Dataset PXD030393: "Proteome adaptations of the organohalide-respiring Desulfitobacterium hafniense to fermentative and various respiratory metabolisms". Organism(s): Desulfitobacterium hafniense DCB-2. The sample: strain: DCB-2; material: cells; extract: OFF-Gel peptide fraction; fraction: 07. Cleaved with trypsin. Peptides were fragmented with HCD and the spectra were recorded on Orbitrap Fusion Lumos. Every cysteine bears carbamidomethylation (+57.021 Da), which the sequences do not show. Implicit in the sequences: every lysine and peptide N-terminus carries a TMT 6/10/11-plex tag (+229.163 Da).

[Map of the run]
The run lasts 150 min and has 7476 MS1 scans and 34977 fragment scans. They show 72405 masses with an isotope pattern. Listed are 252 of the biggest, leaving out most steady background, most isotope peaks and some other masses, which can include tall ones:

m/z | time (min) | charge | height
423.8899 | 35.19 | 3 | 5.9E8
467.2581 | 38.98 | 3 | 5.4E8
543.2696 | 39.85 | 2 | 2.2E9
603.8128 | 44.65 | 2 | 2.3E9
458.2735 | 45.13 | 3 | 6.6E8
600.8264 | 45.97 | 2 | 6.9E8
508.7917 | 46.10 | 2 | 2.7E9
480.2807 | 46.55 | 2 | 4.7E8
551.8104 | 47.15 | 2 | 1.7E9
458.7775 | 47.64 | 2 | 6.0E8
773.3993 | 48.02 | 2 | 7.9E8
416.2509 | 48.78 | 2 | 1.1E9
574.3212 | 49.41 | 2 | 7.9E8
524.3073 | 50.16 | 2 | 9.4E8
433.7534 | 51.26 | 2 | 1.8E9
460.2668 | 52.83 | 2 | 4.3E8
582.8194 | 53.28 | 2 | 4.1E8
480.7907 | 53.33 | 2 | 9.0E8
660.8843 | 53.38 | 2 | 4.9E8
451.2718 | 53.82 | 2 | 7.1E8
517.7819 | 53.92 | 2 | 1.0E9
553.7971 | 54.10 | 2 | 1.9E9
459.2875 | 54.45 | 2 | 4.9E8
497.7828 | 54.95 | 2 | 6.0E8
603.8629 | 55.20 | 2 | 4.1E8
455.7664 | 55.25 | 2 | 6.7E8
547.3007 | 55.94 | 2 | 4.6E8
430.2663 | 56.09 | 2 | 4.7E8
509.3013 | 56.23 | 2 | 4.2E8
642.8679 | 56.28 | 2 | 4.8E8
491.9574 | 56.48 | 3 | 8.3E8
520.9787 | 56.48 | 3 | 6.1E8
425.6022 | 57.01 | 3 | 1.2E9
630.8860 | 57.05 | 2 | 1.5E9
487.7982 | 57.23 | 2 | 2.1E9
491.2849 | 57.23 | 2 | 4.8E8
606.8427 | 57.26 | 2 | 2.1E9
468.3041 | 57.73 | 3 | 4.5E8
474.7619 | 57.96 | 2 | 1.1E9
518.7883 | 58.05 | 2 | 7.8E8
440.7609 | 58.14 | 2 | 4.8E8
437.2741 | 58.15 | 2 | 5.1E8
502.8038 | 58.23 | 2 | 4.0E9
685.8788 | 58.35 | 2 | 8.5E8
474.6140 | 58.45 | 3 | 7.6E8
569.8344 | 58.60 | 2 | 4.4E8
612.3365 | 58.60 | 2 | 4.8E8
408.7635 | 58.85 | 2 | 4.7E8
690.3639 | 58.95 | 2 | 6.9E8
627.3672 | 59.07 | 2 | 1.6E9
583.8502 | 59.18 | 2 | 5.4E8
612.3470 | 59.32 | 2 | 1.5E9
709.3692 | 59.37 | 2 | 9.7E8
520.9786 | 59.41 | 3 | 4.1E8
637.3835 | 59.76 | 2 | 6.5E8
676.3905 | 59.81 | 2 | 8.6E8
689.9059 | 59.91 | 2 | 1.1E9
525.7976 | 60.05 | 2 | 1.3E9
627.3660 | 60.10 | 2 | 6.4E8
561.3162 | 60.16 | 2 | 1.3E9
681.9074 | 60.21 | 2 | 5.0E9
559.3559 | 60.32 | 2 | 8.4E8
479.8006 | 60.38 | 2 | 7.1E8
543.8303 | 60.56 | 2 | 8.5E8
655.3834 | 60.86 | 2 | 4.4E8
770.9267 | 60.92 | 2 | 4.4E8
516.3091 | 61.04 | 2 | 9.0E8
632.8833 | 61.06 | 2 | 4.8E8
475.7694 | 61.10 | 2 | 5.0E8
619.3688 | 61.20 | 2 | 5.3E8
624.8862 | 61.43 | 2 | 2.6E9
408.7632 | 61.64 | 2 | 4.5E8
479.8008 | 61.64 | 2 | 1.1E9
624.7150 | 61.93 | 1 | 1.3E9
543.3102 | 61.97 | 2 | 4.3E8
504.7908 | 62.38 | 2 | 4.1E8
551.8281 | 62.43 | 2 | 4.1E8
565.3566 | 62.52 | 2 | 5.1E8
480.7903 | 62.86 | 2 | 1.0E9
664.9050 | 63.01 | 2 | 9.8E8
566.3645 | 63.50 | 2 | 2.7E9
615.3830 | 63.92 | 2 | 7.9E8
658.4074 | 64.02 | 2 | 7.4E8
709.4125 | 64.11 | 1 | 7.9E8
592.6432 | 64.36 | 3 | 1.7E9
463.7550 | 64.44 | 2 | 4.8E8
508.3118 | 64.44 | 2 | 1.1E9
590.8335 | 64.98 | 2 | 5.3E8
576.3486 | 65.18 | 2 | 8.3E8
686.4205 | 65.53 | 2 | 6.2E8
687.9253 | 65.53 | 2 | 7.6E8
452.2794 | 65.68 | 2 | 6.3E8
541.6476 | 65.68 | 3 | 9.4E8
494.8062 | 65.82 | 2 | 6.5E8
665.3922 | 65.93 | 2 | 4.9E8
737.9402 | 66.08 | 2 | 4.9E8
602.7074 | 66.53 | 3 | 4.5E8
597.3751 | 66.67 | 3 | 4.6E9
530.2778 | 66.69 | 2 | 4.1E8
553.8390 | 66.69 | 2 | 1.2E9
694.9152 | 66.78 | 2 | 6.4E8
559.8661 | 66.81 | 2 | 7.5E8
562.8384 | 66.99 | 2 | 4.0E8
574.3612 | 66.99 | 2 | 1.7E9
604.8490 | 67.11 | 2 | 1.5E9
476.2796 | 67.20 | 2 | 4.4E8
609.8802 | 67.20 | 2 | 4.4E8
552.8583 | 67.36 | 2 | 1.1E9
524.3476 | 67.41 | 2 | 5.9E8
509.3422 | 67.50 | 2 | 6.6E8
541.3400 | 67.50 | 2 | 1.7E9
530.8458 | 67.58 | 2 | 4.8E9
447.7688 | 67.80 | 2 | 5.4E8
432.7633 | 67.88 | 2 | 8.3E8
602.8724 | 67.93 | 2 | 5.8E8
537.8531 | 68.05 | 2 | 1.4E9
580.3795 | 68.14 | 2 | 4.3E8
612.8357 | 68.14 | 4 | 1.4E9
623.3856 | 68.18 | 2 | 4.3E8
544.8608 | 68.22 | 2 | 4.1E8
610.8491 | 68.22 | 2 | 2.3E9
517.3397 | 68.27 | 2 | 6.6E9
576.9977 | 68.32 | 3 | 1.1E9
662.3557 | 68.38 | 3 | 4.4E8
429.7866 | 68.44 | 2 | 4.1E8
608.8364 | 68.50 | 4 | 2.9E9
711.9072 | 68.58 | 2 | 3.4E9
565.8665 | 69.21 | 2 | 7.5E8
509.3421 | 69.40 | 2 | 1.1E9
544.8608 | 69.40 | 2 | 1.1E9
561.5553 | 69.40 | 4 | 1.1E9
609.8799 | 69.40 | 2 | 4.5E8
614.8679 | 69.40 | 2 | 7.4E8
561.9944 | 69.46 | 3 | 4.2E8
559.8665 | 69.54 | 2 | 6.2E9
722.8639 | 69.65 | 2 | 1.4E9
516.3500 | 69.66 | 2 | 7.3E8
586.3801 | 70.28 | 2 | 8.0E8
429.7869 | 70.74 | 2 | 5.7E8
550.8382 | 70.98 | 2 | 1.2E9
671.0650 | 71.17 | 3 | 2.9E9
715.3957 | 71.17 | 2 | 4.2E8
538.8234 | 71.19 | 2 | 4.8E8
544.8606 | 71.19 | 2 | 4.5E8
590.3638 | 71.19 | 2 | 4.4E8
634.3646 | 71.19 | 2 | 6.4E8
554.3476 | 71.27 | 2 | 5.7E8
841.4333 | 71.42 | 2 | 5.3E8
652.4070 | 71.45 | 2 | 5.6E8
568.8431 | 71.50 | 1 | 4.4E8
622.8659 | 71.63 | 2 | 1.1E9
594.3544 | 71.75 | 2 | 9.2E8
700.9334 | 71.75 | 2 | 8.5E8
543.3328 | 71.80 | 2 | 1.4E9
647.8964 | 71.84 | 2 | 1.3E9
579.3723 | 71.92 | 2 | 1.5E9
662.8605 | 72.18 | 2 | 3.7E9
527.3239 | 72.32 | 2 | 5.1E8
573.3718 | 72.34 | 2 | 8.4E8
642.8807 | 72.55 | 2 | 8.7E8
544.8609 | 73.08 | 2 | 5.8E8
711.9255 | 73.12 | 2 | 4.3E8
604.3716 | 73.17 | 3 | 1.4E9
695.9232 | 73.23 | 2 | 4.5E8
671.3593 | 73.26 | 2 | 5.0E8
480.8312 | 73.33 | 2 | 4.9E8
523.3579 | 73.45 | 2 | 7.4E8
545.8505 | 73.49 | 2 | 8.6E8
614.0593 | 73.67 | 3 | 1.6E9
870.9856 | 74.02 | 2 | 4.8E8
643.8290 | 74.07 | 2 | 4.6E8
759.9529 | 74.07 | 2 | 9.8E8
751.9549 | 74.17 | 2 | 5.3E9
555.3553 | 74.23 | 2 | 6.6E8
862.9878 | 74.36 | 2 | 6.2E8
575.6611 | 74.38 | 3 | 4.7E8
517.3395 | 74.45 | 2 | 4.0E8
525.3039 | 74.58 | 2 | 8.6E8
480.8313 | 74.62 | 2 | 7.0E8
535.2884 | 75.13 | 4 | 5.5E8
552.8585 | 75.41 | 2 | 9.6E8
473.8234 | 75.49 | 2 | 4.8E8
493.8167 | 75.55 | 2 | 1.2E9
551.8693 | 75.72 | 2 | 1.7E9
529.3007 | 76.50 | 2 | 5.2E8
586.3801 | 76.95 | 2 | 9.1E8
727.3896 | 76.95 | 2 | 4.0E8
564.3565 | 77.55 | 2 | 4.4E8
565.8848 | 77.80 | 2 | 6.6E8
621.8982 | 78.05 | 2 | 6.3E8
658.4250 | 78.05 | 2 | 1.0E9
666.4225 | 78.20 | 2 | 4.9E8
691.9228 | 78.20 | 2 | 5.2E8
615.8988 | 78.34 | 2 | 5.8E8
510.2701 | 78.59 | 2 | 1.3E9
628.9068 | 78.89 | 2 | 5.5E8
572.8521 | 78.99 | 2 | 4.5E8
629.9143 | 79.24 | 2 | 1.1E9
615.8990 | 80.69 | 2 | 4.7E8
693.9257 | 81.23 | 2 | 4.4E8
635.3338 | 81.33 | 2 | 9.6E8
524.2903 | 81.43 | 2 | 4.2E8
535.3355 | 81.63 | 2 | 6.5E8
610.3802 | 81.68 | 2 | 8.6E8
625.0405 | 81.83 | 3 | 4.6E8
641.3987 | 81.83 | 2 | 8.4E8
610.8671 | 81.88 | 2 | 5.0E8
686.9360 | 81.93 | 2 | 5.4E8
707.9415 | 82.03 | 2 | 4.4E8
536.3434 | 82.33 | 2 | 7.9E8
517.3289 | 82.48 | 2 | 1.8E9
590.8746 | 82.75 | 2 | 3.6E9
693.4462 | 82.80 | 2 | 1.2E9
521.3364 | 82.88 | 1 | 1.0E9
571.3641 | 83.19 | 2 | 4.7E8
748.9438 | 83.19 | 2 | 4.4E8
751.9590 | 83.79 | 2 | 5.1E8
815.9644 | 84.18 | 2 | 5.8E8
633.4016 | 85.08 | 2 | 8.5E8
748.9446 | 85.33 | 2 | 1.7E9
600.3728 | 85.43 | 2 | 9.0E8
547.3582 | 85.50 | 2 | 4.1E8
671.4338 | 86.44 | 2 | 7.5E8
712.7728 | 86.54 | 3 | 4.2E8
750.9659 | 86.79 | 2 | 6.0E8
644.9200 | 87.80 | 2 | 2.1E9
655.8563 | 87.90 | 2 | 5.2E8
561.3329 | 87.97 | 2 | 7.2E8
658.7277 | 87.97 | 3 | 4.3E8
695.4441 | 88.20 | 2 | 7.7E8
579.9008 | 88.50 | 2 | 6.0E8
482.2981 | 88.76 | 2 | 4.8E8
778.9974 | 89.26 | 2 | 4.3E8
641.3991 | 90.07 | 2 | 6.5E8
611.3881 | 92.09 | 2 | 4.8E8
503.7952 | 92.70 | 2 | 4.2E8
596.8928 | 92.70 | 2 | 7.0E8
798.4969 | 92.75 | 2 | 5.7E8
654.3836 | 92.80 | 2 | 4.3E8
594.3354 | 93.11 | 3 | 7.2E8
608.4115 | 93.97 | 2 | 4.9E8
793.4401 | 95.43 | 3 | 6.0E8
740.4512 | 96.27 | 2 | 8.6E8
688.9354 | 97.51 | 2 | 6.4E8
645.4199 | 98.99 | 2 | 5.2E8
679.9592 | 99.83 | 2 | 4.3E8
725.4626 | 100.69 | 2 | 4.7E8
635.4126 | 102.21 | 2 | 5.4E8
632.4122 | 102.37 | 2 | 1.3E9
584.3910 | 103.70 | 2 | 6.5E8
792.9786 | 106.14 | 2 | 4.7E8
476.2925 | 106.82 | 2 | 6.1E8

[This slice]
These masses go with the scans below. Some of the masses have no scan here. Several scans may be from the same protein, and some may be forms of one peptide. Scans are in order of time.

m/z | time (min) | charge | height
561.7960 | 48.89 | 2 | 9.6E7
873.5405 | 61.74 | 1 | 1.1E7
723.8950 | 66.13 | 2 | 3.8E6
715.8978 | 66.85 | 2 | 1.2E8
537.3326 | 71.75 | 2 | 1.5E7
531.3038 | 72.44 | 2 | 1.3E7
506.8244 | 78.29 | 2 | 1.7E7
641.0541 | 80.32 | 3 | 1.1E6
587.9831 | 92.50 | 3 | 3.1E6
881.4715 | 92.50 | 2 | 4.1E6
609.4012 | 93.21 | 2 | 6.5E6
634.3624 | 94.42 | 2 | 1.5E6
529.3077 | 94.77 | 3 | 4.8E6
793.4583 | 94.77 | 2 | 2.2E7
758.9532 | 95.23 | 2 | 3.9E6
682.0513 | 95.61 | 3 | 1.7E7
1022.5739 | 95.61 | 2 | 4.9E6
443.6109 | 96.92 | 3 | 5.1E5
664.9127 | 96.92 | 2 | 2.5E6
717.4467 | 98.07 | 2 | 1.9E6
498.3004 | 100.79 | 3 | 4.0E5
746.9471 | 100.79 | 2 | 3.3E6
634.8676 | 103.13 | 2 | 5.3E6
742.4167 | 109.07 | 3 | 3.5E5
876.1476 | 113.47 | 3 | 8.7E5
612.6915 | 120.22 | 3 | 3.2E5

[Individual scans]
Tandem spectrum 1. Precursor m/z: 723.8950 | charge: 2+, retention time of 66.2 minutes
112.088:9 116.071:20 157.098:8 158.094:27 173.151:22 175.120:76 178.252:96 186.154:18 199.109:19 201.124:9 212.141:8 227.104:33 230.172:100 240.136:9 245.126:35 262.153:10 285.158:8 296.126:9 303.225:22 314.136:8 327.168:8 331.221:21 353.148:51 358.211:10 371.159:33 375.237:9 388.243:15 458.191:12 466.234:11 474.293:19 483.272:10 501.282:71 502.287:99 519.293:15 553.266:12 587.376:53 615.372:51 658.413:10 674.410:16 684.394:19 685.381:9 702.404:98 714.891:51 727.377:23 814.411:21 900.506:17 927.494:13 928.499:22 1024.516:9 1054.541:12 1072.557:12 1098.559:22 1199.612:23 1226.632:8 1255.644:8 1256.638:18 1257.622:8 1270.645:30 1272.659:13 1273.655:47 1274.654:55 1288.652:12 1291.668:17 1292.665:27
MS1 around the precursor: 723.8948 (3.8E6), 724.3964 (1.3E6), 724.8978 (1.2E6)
Peak assignments: no assignments
Proposed peptides: none found

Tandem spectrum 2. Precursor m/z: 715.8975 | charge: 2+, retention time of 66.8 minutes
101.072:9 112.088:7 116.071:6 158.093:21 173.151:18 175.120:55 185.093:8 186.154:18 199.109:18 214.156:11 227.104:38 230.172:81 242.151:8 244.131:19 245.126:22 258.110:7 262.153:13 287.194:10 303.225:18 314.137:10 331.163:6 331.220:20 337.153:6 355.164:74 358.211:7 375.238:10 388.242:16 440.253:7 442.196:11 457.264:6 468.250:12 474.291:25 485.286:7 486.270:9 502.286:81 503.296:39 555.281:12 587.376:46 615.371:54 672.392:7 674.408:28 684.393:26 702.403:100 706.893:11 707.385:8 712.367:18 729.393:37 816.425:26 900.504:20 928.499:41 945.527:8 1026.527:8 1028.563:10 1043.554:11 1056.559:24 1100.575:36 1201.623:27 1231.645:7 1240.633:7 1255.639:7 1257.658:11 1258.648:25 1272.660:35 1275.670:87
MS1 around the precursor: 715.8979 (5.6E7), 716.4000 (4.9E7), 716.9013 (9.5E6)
Peak assignments:
175.120,y1
262.153,y2
375.238,y3
503.296,y4
729.393,y6
816.425,y7
1043.554,y9
1100.575,y10
331.220,b1
388.242,b2
502.286,b3
615.371,b4
702.403,b5
928.499,b7
1056.559,b8
158.093,y1-NH3
245.126,y2-NH3
358.211,y3-NH3
485.286,y4-H2O
486.270,y4-NH3
712.367,y6-NH3
1026.527,y9-NH3
684.393,b5-H2O
303.225,a1
474.291,a3
587.376,a4
674.408,a5
900.504,a7
1028.563,a8
706.893,parent-H2O^2+
707.385,parent-NH3^2+
185.093,internal SP
199.109,internal PE-CO
214.156,internal QL-CO
227.104,internal PE
242.151,internal QL
258.110,internal EQ
314.137,internal SPE
337.153,internal PEQ-H2O
355.164,internal PEQ
442.196,internal SPEQ
468.250,internal PEQL
555.281,internal PEQLS
101.072,Imm-Q
112.088,Imm-R-NH3
230.172,whole tag
Proposed peptides:
* TGNLSPEQLSR [secure]
From: Ferredoxin (Dhaf_2795, B8FXA0)

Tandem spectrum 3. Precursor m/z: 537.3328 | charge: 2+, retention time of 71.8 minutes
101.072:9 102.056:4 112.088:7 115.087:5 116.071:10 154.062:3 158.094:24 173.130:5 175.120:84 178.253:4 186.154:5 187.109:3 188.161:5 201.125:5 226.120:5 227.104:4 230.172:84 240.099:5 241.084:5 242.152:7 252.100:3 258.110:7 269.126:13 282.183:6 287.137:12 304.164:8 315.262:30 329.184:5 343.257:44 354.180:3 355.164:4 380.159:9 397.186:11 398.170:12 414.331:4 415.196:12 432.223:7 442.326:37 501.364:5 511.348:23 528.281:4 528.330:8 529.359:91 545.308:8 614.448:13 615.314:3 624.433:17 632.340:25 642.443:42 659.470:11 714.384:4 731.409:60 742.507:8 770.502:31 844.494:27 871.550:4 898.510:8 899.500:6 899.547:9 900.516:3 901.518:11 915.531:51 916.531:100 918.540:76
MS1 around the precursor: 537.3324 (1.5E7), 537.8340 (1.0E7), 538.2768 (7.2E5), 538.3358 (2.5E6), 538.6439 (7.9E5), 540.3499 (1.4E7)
Peak assignments:
175.120,y1
304.164,y2
432.223,y3
545.308,y4
632.340,y5
731.409,y6
343.257,b1
442.326,b2
529.359,b3
642.443,b4
770.502,b5
899.547,b6
158.094,y1-NH3
287.137,y2-NH3
415.196,y3-NH3
528.281,y4-NH3
615.314,y5-NH3
714.384,y6-NH3
511.348,b3-H2O
624.433,b4-H2O
315.262,a1
414.331,a2
501.364,a3
614.448,a4
742.507,a5
871.550,a6
528.330,parent-H2O^2+
173.130,internal SL-CO
187.109,internal VS
201.125,internal SL
240.099,internal QE-H2O
242.152,internal LQ
258.110,internal QE
329.184,internal SLQ
101.072,Imm-Q
102.056,Imm-E
112.088,Imm-R-NH3
230.172,whole tag
Proposed peptides:
* IVSLQER [secure]
From: Metal dependent phosphohydrolase (Dhaf_3139, B8G0A1)

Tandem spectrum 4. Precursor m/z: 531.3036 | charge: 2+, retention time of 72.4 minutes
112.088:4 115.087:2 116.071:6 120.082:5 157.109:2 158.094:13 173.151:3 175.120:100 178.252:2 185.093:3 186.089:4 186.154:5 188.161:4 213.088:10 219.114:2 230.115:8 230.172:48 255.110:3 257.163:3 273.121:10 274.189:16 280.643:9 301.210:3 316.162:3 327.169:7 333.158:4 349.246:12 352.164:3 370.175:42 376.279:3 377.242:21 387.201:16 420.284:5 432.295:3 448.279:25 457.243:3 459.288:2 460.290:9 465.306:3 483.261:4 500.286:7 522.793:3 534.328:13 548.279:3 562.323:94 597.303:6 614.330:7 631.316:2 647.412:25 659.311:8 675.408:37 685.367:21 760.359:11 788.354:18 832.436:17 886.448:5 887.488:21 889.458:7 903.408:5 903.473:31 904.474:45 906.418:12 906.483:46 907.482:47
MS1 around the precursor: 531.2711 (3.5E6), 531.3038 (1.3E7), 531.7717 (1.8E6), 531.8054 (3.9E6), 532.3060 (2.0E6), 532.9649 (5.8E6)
Peak assignments:
175.120,y1
387.201,y3
500.286,y4
614.330,y5
685.367,y6
377.242,b1
448.279,b2
562.323,b3
675.408,b4
887.488,b6
157.109,y1-H2O
158.094,y1-NH3
273.121,y2-NH3
370.175,y3-NH3
483.261,y4-NH3
597.303,y5-NH3
349.246,a1
420.284,a2
534.328,a3
647.412,a4
522.793,parent-NH3^2+
185.093,internal PD-CO
186.089,internal AN
213.088,internal PD
112.088,Imm-R-NH3
120.082,Imm-F
230.172,whole tag
Proposed peptides:
* FANLPDR [secure]
From: DEAD/DEAH box helicase domain protein (Dhaf_0631, B8FV51)

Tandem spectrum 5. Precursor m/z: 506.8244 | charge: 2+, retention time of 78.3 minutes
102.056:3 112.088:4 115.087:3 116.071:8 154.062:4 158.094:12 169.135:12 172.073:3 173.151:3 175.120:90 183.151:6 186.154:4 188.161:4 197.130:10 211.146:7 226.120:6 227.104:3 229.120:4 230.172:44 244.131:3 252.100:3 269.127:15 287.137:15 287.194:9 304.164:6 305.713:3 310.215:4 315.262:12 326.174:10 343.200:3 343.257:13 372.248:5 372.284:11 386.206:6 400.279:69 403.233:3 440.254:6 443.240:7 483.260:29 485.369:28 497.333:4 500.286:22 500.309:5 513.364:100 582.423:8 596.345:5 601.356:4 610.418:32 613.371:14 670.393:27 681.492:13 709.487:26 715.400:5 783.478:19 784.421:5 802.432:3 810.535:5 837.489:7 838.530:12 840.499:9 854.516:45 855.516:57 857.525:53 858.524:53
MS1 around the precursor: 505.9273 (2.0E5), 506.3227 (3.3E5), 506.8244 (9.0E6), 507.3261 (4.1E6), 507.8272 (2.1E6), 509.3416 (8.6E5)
Peak assignments:
175.120,y1
304.164,y2
403.233,y3
500.286,y4
613.371,y5
670.393,y6
343.257,b1
400.279,b2
513.364,b3
610.418,b4
709.487,b5
838.530,b6
158.094,y1-NH3
287.137,y2-NH3
386.206,y3-NH3
483.260,y4-NH3
596.345,y5-NH3
315.262,a1
372.284,a2
485.369,a3
582.423,a4
681.492,a5
810.535,a6
169.135,internal PV-CO
183.151,internal IP-CO
197.130,internal PV
211.146,internal IP
229.120,internal VE
310.215,internal IPV
326.174,internal PVE
102.056,Imm-E
112.088,Imm-R-NH3
230.172,whole tag
Proposed peptides:
* LGIPVER [probable]
From: DEAD/DEAH box helicase domain protein (Dhaf_0631, B8FV51)

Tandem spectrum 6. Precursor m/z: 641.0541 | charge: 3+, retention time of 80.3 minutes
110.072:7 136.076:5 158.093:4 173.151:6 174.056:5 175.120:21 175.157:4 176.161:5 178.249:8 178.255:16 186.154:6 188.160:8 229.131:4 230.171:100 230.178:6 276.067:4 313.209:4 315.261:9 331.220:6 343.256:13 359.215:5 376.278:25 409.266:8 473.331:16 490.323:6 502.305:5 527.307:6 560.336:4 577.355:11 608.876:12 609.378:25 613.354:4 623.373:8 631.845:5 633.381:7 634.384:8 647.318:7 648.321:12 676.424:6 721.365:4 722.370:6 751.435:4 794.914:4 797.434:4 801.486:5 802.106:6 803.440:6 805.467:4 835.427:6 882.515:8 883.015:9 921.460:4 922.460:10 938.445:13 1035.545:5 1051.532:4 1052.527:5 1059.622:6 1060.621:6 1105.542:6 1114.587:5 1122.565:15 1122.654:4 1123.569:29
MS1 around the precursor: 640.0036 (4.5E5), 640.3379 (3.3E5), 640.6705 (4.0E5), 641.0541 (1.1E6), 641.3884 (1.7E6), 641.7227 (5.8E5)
Peak assignments:
376.278,y1
490.323,y2
577.355,y3
676.424,y4
805.467,y5
331.220,b1
409.266,b3^2+
502.305,b4^2+
623.373,b6^2+
230.171,whole tag
Proposed peptides:
* TKEWLEVSNK [probable]
From: DEAD/DEAH box helicase domain protein (Dhaf_0631, B8FV51)

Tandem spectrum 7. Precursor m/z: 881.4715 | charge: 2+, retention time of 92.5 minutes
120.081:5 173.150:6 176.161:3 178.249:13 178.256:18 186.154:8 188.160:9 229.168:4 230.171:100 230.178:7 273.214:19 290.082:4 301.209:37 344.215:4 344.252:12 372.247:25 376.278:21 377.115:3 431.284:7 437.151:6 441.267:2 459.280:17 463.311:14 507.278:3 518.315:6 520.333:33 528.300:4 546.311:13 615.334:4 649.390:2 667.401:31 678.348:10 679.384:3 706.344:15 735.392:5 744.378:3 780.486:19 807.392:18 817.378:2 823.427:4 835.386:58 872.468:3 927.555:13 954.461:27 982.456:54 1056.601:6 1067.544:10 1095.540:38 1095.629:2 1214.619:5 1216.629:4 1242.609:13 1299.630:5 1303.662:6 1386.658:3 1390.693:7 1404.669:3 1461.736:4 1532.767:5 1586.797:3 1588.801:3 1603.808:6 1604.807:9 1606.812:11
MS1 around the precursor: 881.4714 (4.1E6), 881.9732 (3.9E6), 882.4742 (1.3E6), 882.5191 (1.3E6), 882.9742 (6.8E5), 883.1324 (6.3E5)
Peak assignments:
376.278,y1
463.311,y2
520.333,y3
667.401,y4
780.486,y5
927.555,y6
1056.601,y7
1216.629,y8
1303.662,y9
1390.693,y10
1461.736,y11
301.209,b1
372.247,b2
459.280,b3
546.311,b4
706.344,b5
835.386,b6
982.456,b7
1095.540,b8
1242.609,b9
1299.630,b10
1386.658,b11
649.390,y4-H2O
441.267,b3-H2O
528.300,b4-H2O
817.378,b6-H2O
273.214,a1
344.252,a2
431.284,a3
518.315,a4
678.348,a5
807.392,a6
954.461,a7
1067.544,a8
1214.619,a9
872.468,parent-H2O^2+
290.082,internal CE
377.115,internal SCE
437.151,internal CEF
120.081,Imm-F
230.171,whole tag
Proposed peptides:
* AASSCEFLFGSK [secure]
From: DEAD/DEAH box helicase domain protein (Dhaf_0631, B8FV51)

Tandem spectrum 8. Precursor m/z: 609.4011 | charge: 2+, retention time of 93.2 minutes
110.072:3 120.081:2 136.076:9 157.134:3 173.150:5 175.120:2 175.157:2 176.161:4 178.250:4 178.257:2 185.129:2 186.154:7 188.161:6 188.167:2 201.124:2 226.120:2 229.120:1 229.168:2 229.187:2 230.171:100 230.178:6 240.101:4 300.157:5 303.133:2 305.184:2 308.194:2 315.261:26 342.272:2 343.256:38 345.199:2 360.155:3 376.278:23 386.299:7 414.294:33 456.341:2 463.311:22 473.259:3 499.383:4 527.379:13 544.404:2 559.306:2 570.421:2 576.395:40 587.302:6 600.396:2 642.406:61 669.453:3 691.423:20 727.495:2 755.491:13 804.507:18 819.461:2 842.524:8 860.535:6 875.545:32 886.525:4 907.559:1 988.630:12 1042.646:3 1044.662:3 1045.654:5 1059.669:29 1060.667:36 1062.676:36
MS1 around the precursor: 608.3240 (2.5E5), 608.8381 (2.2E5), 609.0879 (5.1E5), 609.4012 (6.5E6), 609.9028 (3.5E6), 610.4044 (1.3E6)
Peak assignments:
376.278,y1
463.311,y2
576.395,y3
691.423,y4
804.507,y5
875.545,y6
343.256,b1
414.294,b2
527.379,b3
642.406,b4
755.491,b5
842.524,b6
315.261,a1
386.299,a2
499.383,a3
727.495,a5
600.396,parent-H2O^2+
157.134,internal AL-CO
185.129,internal AL
201.124,internal LS
229.120,internal LD
300.157,internal ALD
230.171,whole tag
Proposed peptides:
* LALDLSK [secure]
From: DEAD/DEAH box helicase domain protein (Dhaf_0631, B8FV51)

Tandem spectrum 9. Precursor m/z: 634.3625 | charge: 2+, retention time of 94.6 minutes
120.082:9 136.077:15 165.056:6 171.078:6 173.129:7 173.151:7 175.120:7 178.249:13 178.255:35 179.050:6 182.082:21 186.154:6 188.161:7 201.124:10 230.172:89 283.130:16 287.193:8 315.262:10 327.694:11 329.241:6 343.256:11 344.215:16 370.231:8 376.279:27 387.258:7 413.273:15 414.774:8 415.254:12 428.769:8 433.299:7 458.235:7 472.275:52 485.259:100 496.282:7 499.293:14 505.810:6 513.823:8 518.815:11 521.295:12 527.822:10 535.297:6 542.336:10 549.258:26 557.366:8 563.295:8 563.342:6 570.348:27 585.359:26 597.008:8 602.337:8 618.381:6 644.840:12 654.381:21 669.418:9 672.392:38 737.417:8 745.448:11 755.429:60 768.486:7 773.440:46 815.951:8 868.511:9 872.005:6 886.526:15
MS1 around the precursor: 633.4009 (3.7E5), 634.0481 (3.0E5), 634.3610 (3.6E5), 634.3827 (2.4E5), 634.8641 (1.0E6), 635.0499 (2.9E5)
Peak assignments:
182.082,y1
283.130,y2
344.215,b1
415.254,b2
472.275,b3
585.359,b4
672.392,b5
773.440,b6
886.526,b7
654.381,b5-H2O
755.429,b6-H2O
868.511,b7-H2O
387.258,a2
557.366,a4
745.448,a6
136.077,Imm-Y
230.172,whole tag
Proposed peptides:
* NAGISTIVTY [secure]
From: DEAD/DEAH box helicase domain protein (Dhaf_0631, B8FV51)

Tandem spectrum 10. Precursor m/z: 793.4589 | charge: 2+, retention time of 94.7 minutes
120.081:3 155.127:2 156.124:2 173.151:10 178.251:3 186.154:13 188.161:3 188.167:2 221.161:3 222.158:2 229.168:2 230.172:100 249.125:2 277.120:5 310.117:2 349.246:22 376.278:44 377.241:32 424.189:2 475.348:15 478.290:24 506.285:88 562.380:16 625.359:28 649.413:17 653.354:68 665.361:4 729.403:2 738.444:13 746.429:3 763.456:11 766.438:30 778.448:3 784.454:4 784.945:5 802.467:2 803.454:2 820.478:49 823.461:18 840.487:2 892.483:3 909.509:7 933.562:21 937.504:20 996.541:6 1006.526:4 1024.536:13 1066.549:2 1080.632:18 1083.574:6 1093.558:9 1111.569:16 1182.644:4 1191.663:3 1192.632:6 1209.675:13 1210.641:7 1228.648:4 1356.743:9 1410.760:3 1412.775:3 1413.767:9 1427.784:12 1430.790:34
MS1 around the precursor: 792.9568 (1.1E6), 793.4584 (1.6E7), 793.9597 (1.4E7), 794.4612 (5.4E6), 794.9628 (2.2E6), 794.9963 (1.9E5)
Peak assignments:
376.278,y1
475.348,y2
562.380,y3
649.413,y4
763.456,y5
820.478,y6
933.562,y7
1080.632,y8
1209.675,y9
377.241,b1
506.285,b2
653.354,b3
766.438,b4
823.461,b5
937.504,b6
1024.536,b7
1111.569,b8
1210.641,b9
746.429,y5-NH3
802.467,y6-H2O
803.454,y6-NH3
1191.663,y9-H2O
1006.526,b7-H2O
1093.558,b8-H2O
1192.632,b9-H2O
349.246,a1
478.290,a2
625.359,a3
738.444,a4
909.509,a6
996.541,a7
1083.574,a8
1182.644,a9
784.454,parent-H2O^2+
784.945,parent-NH3^2+
249.125,internal EF-CO
277.120,internal EF
120.081,Imm-F
230.172,whole tag
Proposed peptides:
* FEFIGNSSVK [secure]
From: Ferredoxin (Dhaf_2795, B8FXA0)

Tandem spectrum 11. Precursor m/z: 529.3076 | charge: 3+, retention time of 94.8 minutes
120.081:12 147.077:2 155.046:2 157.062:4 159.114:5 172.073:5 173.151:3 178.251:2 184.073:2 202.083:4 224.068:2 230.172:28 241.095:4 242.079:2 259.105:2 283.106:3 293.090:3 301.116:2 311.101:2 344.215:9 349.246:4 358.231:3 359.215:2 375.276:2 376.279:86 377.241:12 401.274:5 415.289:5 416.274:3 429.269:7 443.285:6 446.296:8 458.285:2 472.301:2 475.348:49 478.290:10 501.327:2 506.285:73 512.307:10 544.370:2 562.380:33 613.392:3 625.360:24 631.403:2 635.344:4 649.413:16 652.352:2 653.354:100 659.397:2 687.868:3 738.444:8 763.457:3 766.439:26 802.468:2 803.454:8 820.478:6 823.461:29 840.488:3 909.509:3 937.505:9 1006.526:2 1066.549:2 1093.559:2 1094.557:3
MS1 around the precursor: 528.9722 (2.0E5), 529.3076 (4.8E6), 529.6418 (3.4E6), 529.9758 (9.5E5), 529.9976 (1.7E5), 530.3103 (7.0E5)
Same neutral mass as scan 10, at another charge and at about the same time. Recurring here: that scan's b5, b6, y1, y2, y3, y4, y5 and y6.
Peak assignments:
376.279,y1
475.348,y2
562.380,y3
649.413,y4
763.457,y5
820.478,y6
377.241,b1
506.285,b2
653.354,b3
766.439,b4
823.461,b5
937.505,b6
544.370,y3-H2O
631.403,y4-H2O
802.468,y6-H2O
803.454,y6-NH3
458.285,y7-H2O^2+
635.344,b3-H2O
1006.526,b7-H2O
1093.559,b8-H2O
349.246,a1
478.290,a2
625.360,a3
738.444,a4
909.509,a6
172.073,internal GN
184.073,internal NS-H2O
202.083,internal NS
241.095,internal GNS-H2O
259.105,internal GNS
120.081,Imm-F
230.172,whole tag
1094.557,b8-H2O 13C
Proposed peptides:
* FEFIGNSSVK [secure]
From: Ferredoxin (Dhaf_2795, B8FXA0)

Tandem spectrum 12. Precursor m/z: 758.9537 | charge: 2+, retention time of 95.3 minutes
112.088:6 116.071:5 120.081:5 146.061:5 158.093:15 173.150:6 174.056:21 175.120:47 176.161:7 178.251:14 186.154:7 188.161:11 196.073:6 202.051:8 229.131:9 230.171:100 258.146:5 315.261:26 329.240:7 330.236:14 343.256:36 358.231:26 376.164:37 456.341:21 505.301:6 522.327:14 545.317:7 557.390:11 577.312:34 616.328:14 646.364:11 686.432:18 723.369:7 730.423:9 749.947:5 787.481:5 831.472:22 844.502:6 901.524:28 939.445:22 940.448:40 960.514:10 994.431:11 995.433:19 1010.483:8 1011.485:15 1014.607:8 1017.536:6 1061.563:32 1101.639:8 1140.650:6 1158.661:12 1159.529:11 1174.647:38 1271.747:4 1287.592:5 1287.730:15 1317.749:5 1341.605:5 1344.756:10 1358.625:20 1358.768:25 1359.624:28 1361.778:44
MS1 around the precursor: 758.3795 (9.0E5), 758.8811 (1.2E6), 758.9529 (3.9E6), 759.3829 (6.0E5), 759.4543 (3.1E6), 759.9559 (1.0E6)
Peak assignments:
175.120,y1
730.423,y8
831.472,y9
960.514,y10
1061.563,y11
1174.647,y12
343.256,b1
456.341,b2
557.390,b3
686.432,b4
787.481,b5
844.502,b6
901.524,b7
1014.607,b8
1101.639,b9
1158.661,b10
1271.747,b11
158.093,y1-NH3
229.131,y2-NH3
1140.650,b10-H2O
315.261,a1
749.947,parent-H2O^2+
258.146,internal GLS
112.088,Imm-R-NH3
230.171,whole tag
Proposed peptides:
* LLTETGGLSGLAR [secure]
From: UPF0758 protein Dhaf_4352 (Dhaf_4352, B8FVF5)

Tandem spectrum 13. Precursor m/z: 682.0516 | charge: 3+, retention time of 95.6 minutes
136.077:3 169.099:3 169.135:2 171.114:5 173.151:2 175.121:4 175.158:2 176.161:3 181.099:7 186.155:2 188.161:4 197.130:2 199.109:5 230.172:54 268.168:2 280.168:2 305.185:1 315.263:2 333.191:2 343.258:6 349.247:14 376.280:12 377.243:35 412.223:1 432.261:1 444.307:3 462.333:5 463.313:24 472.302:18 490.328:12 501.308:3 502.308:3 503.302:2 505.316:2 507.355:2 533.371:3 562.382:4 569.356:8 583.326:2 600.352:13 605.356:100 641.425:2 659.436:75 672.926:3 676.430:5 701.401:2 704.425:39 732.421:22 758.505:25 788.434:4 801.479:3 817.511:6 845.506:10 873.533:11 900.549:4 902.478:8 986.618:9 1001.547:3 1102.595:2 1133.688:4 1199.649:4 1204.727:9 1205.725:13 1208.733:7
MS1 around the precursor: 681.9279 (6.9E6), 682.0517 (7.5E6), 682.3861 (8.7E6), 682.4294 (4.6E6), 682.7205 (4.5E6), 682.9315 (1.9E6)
Peak assignments:
175.121,y1
333.191,y3
432.261,y4
503.302,y5
600.352,y6
701.401,y7
788.434,y8
902.478,y9
1001.547,y10
1102.595,y11
1199.649,y12
343.258,b1
472.302,b2
569.356,b3
732.421,b4
845.506,b5
583.326,y6-NH3
315.263,a1
444.307,a2
817.511,a5
136.077,Imm-Y
230.172,whole tag
Proposed peptides:
* LEPYIPTVNSTPAVSAR [secure]
From: Ferredoxin (Dhaf_2795, B8FXA0)
Probably mixed in: FIDVPVSK [z=2] - y1 376.280, y2 463.313, b2 490.328, y3 562.382, b3 605.356, y4 659.436, b4 704.425, y5 758.505, b5 801.479, y6 873.533, b6 900.549, y7 986.618

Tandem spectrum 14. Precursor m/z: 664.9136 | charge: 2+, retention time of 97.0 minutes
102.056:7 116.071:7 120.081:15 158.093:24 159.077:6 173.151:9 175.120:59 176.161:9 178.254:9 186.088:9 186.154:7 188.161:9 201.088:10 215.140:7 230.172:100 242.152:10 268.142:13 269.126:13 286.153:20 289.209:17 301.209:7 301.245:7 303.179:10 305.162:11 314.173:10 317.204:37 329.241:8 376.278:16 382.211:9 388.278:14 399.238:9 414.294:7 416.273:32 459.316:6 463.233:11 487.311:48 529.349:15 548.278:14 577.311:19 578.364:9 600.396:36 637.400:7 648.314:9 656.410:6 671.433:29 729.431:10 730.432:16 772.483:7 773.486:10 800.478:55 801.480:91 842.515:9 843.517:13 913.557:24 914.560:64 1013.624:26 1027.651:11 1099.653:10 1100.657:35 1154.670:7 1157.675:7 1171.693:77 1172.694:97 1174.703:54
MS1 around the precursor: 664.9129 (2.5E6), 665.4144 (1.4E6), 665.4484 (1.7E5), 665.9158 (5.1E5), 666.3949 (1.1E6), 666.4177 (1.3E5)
Peak assignments:
175.120,y1
303.179,y2
529.349,y4
729.431,y6
842.515,y7
317.204,b1
416.273,b2
487.311,b3
600.396,b4
671.433,b5
800.478,b6
913.557,b7
158.093,y1-NH3
286.153,y2-NH3
399.238,y3-NH3
289.209,a1
388.278,a2
459.316,a3
772.483,a6
314.173,internal IAE
102.056,Imm-E
230.172,whole tag
Proposed peptides:
* SVAIAEILQR [secure]
From: Anaerobic ribonucleoside-triphosphate reductase-activating protein (Dhaf_0350, B8G1P4)

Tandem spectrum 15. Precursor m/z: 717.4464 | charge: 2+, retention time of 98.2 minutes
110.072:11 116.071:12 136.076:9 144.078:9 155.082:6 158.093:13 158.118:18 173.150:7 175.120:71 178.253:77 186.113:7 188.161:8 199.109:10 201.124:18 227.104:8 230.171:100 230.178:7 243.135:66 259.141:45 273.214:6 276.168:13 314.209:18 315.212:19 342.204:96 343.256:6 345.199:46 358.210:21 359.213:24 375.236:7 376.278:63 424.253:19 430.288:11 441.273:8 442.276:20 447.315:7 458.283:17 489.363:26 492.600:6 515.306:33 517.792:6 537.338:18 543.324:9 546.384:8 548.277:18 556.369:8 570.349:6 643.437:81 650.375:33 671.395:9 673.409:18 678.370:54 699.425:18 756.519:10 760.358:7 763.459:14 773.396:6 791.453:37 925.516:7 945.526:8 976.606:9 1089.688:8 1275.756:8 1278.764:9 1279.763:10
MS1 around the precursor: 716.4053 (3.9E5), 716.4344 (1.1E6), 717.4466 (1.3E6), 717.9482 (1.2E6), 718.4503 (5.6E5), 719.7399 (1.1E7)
Peak assignments:
376.278,y1
489.363,y2
546.384,y3
643.437,y4
756.519,y5
976.606,y7
1089.688,y8
345.199,b1
458.283,b2
515.306,b3
678.370,b4
791.453,b5
945.526,b7
430.288,a2
650.375,a4
763.459,a5
136.076,Imm-Y
230.171,whole tag
Proposed peptides:
* DIGYLPGLK [secure]
From: PhoH family protein (Dhaf_3602, B8FQT2)

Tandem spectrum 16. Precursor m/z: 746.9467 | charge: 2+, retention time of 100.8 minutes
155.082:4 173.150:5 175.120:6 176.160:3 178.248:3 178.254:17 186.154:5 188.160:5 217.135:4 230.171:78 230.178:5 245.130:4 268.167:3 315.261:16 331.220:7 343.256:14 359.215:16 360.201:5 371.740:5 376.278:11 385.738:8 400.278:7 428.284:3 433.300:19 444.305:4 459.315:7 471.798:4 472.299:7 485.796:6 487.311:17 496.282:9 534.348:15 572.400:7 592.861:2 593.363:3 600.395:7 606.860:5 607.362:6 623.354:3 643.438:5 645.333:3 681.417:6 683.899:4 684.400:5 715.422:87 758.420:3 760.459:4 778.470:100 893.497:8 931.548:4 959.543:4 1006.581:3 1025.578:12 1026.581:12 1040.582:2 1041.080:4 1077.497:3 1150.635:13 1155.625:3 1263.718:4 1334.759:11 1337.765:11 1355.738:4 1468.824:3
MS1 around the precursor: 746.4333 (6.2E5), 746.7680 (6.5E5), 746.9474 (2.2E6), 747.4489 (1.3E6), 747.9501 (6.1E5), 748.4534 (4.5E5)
Peak assignments:
376.278,y1
433.300,y2
534.348,y3
681.417,y4
778.470,y5
893.497,y6
1006.581,y7
1150.635,y9
343.256,b1
400.278,b2
487.311,b3
600.395,b4
715.422,b5
959.543,b7
760.459,y5-H2O
315.261,a1
459.315,a3
572.400,a4
931.548,a7
217.135,internal PF-CO
245.130,internal PF
230.171,whole tag
Proposed peptides:
* IGSLDPFTGK [secure]
From: DEAD/DEAH box helicase domain protein (Dhaf_0631, B8FV51)

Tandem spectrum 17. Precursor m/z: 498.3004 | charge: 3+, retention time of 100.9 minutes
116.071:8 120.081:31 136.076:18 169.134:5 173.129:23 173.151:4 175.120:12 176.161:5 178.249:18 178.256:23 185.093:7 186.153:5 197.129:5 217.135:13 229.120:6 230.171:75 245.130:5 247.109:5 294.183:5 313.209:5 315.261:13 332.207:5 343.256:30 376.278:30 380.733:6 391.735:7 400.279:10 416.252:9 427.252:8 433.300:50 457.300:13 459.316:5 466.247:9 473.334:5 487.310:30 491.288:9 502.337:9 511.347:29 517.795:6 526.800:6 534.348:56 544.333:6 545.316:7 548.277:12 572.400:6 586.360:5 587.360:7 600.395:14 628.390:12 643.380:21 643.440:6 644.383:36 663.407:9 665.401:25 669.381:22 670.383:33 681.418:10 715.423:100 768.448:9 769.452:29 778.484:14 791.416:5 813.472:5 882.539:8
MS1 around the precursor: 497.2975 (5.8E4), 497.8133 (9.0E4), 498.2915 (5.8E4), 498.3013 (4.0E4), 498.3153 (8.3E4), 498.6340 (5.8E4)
Same neutral mass as scan 16, in a different charge state and at about the same time. Shared peaks include scan 16's b2, b3, b4, b5, y1, y2, y3 and y4.
Peak assignments:
376.278,y1
433.300,y2
534.348,y3
681.418,y4
343.256,b1
400.279,b2
487.310,b3
600.395,b4
715.423,b5
663.407,y4-H2O
332.207,y4-H2O^2+
380.733,y5-H2O^2+
315.261,a1
459.316,a3
572.400,a4
120.081,Imm-F
230.171,whole tag
Proposed peptides:
* IGSLDPFTGK [secure]
From: DEAD/DEAH box helicase domain protein (Dhaf_0631, B8FV51)

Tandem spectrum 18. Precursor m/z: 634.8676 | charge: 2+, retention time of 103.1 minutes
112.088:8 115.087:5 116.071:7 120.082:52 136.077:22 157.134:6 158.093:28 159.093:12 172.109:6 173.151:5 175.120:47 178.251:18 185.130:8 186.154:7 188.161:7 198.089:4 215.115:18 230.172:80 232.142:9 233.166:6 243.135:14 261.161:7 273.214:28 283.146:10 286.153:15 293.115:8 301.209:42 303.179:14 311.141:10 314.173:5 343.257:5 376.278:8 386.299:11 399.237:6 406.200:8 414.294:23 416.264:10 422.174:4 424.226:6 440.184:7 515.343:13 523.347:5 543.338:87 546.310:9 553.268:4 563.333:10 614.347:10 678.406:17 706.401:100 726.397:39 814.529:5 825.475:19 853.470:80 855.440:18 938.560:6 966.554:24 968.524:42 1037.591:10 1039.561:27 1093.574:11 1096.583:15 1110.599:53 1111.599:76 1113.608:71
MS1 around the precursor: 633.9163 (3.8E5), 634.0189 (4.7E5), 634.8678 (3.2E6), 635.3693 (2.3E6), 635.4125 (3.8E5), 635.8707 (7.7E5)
Peak assignments:
175.120,y1
232.142,y2
303.179,y3
416.264,y4
563.333,y5
726.397,y6
855.440,y7
968.524,y8
301.209,b1
414.294,b2
543.338,b3
706.401,b4
853.470,b5
966.554,b6
1037.591,b7
158.093,y1-NH3
215.115,y2-NH3
286.153,y3-NH3
399.237,y4-NH3
546.310,y5-NH3
273.214,a1
386.299,a2
515.343,a3
678.406,a4
825.475,a5
938.560,a6
157.134,internal LA-CO
185.130,internal LA
233.166,internal FL-CO
243.135,internal LE
261.161,internal FL
283.146,internal YF-CO
293.115,internal EY
311.141,internal YF
406.200,internal LEY
422.174,internal EYF-H2O
424.226,internal YFL
440.184,internal EYF
553.268,internal LEYF
112.088,Imm-R-NH3
120.082,Imm-F
136.077,Imm-Y
230.172,whole tag
Proposed peptides:
* ALEYFLAGR [secure]
From: DEAD/DEAH box helicase domain protein (Dhaf_0631, B8FV51)

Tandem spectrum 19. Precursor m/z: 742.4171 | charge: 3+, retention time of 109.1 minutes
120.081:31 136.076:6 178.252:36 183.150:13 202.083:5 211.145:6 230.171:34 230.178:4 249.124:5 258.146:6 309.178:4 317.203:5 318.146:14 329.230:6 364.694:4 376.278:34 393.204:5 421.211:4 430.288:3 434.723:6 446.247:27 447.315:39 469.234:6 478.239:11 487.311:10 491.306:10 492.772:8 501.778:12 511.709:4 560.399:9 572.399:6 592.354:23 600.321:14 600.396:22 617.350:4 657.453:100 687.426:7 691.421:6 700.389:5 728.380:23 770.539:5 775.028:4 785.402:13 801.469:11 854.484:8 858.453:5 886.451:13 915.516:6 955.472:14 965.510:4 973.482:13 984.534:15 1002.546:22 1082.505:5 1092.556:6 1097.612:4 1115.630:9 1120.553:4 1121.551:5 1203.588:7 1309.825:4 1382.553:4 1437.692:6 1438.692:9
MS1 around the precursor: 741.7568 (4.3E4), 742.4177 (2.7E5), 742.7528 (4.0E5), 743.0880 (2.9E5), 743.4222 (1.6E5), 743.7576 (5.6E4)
Peak assignments:
376.278,y1
447.315,y2
560.399,y3
657.453,y4
329.230,y4^2+
770.539,y5
317.203,b1
446.247,b2
600.321,b4
728.380,b5
785.402,b6
886.451,b7
973.482,b8
1120.553,b9
430.288,y2-NH3
955.472,b8-H2O
1203.588,b10-H2O
1437.692,b12-H2O
700.389,a5
858.453,a7
1092.556,a9
183.150,internal IP-CO
211.145,internal IP
249.124,internal FT
120.081,Imm-F
230.171,whole tag
1121.551,b9 13C
1438.692,b12-H2O 13C
Proposed peptides:
* SEPGQGTSFTFSIPLAK [secure]
From: Stage 0 sporulation protein A homolog (Dhaf_0411, B8G1V5)

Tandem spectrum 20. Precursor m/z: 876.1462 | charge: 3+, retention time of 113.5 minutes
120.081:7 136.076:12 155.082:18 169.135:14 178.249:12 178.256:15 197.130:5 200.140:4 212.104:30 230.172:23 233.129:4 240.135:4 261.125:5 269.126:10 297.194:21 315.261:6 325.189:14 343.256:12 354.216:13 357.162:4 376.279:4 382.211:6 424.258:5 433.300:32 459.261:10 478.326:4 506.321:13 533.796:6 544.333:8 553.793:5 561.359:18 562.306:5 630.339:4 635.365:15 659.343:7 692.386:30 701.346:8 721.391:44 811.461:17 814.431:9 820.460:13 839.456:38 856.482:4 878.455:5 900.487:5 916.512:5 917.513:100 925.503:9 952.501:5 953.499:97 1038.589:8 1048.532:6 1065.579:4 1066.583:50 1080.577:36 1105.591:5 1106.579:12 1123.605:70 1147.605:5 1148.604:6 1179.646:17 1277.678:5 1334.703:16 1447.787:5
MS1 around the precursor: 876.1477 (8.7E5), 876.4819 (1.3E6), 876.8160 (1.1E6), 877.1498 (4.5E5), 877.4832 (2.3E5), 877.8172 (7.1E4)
Peak assignments:
376.279,y1
433.300,y2
561.359,y3
721.391,y4
820.460,y5
917.513,y6
459.261,y6^2+
1080.577,y7
1179.646,y8
343.256,b1
506.321,b2
635.365,b3
692.386,b4
839.456,b5
953.499,b6
1066.583,b7
1123.605,b8
1277.678,b10
1334.703,b11
1447.787,b12
544.333,y3-NH3
900.487,y6-NH3
1105.591,b8-H2O
1106.579,b8-NH3
315.261,a1
478.326,a2
811.461,a5
925.503,a6
1038.589,a7
155.082,internal GP
169.135,internal PV-CO
197.130,internal PV
212.104,internal GPG
233.129,internal YP-CO
261.125,internal YP
269.126,internal GPGG
325.189,internal LGPG
357.162,internal PVC
382.211,internal NLGP
424.258,internal PGGIV
120.081,Imm-F
136.076,Imm-Y
230.172,whole tag
Proposed peptides:
* LYEGFNLGPGGIVYPVCQGK [secure]
From: Metal dependent phosphohydrolase (Dhaf_3139, B8G0A1)

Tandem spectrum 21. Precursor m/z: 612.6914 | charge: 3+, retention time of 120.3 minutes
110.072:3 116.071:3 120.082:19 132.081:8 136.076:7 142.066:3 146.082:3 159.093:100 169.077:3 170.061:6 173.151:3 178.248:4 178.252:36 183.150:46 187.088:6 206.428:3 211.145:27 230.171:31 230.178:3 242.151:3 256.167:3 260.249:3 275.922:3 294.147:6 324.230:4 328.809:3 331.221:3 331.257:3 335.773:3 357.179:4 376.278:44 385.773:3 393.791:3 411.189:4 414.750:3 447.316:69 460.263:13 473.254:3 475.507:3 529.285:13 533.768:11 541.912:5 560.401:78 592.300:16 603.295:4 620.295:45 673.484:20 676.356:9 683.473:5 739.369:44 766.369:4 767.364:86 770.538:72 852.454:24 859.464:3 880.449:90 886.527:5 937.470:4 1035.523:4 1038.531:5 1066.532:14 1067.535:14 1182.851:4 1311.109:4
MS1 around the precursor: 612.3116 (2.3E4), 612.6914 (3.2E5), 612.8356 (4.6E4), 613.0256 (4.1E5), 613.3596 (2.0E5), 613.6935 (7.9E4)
Peak assignments:
376.278,y1
447.316,y2
560.401,y3
673.484,y4
770.538,y5
385.773,y5^2+
331.221,b1
460.263,b2
620.295,b3
767.364,b4
880.449,b5
1066.532,b6
592.300,a3
739.369,a4
852.454,a5
1038.531,a6
183.150,internal PI-CO
211.145,internal PI
324.230,internal PII
120.082,Imm-F
159.093,Imm-W
230.171,whole tag
1067.535,b6 13C
Proposed peptides:
* TECFLWPIIAK [secure]
From: DEAD/DEAH box helicase domain protein (Dhaf_0631, B8FV51)

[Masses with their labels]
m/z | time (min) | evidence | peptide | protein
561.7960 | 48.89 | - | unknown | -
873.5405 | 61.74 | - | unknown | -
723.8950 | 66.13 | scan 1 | unknown | -
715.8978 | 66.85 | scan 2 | TGNLSPEQLSR | Ferredoxin (B8FXA0)
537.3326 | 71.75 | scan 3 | IVSLQER | Metal dependent phosphohydrolase (B8G0A1)
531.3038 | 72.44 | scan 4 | FANLPDR | DEAD/DEAH box helicase domain protein (B8FV51)
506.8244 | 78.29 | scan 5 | LGIPVER | DEAD/DEAH box helicase domain protein (B8FV51)
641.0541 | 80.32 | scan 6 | TKEWLEVSNK | DEAD/DEAH box helicase domain protein (B8FV51)
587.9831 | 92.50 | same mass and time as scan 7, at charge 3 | AASSCEFLFGSK | DEAD/DEAH box helicase domain protein (B8FV51)
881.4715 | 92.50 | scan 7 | AASSCEFLFGSK | DEAD/DEAH box helicase domain protein (B8FV51)
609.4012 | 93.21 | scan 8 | LALDLSK | DEAD/DEAH box helicase domain protein (B8FV51)
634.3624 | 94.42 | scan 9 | NAGISTIVTY | DEAD/DEAH box helicase domain protein (B8FV51)
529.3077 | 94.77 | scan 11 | FEFIGNSSVK | Ferredoxin (B8FXA0)
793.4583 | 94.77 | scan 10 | FEFIGNSSVK | Ferredoxin (B8FXA0)
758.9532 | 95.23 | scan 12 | LLTETGGLSGLAR | Dhaf_4352
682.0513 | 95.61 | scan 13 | LEPYIPTVNSTPAVSAR | Ferredoxin (B8FXA0)
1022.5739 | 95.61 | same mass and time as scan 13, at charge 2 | LEPYIPTVNSTPAVSAR | Ferredoxin (B8FXA0)
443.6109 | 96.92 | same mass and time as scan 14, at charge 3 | SVAIAEILQR | Anaerobic ribonucleoside-triphosphate reductase-activating protein (B8G1P4)
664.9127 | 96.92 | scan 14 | SVAIAEILQR | Anaerobic ribonucleoside-triphosphate reductase-activating protein (B8G1P4)
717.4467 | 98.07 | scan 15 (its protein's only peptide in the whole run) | DIGYLPGLK | PhoH family protein (B8FQT2) (rests on one peptide)
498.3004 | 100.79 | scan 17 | IGSLDPFTGK | DEAD/DEAH box helicase domain protein (B8FV51)
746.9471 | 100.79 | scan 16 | IGSLDPFTGK | DEAD/DEAH box helicase domain protein (B8FV51)
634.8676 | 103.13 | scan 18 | ALEYFLAGR | DEAD/DEAH box helicase domain protein (B8FV51)
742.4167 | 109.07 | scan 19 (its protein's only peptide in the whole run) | SEPGQGTSFTFSIPLAK | Stage 0 sporulation protein A homolog (B8G1V5) (rests on one peptide)
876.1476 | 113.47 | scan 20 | LYEGFNLGPGGIVYPVCQGK | Metal dependent phosphohydrolase (B8G0A1)
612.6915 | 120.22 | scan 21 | TECFLWPIIAK | DEAD/DEAH box helicase domain protein (B8FV51)

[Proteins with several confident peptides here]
- Scans 2, 10, 11 and 13: 3 peptides of Ferredoxin (Dhaf_2795, B8FXA0). These scans cover residues 61-71, 317-333 and 571-580 of its 638 residues.
- Scans 3 and 20: 2 peptides of Metal dependent phosphohydrolase (Dhaf_3139, B8G0A1). These scans cover residues 128-147 and 329-335 of its 389 residues.
- Scans 4, 5, 6, 7, 8, 9, 16, 17, 18 and 21: 9 peptides of DEAD/DEAH box helicase domain protein (Dhaf_0631, B8FV51). These scans cover residues 105-113, 126-136, 320-329, 361-367, 396-407, 639-648, 746-752, 1142-1151 and 1454-1460 of its 1740 residues.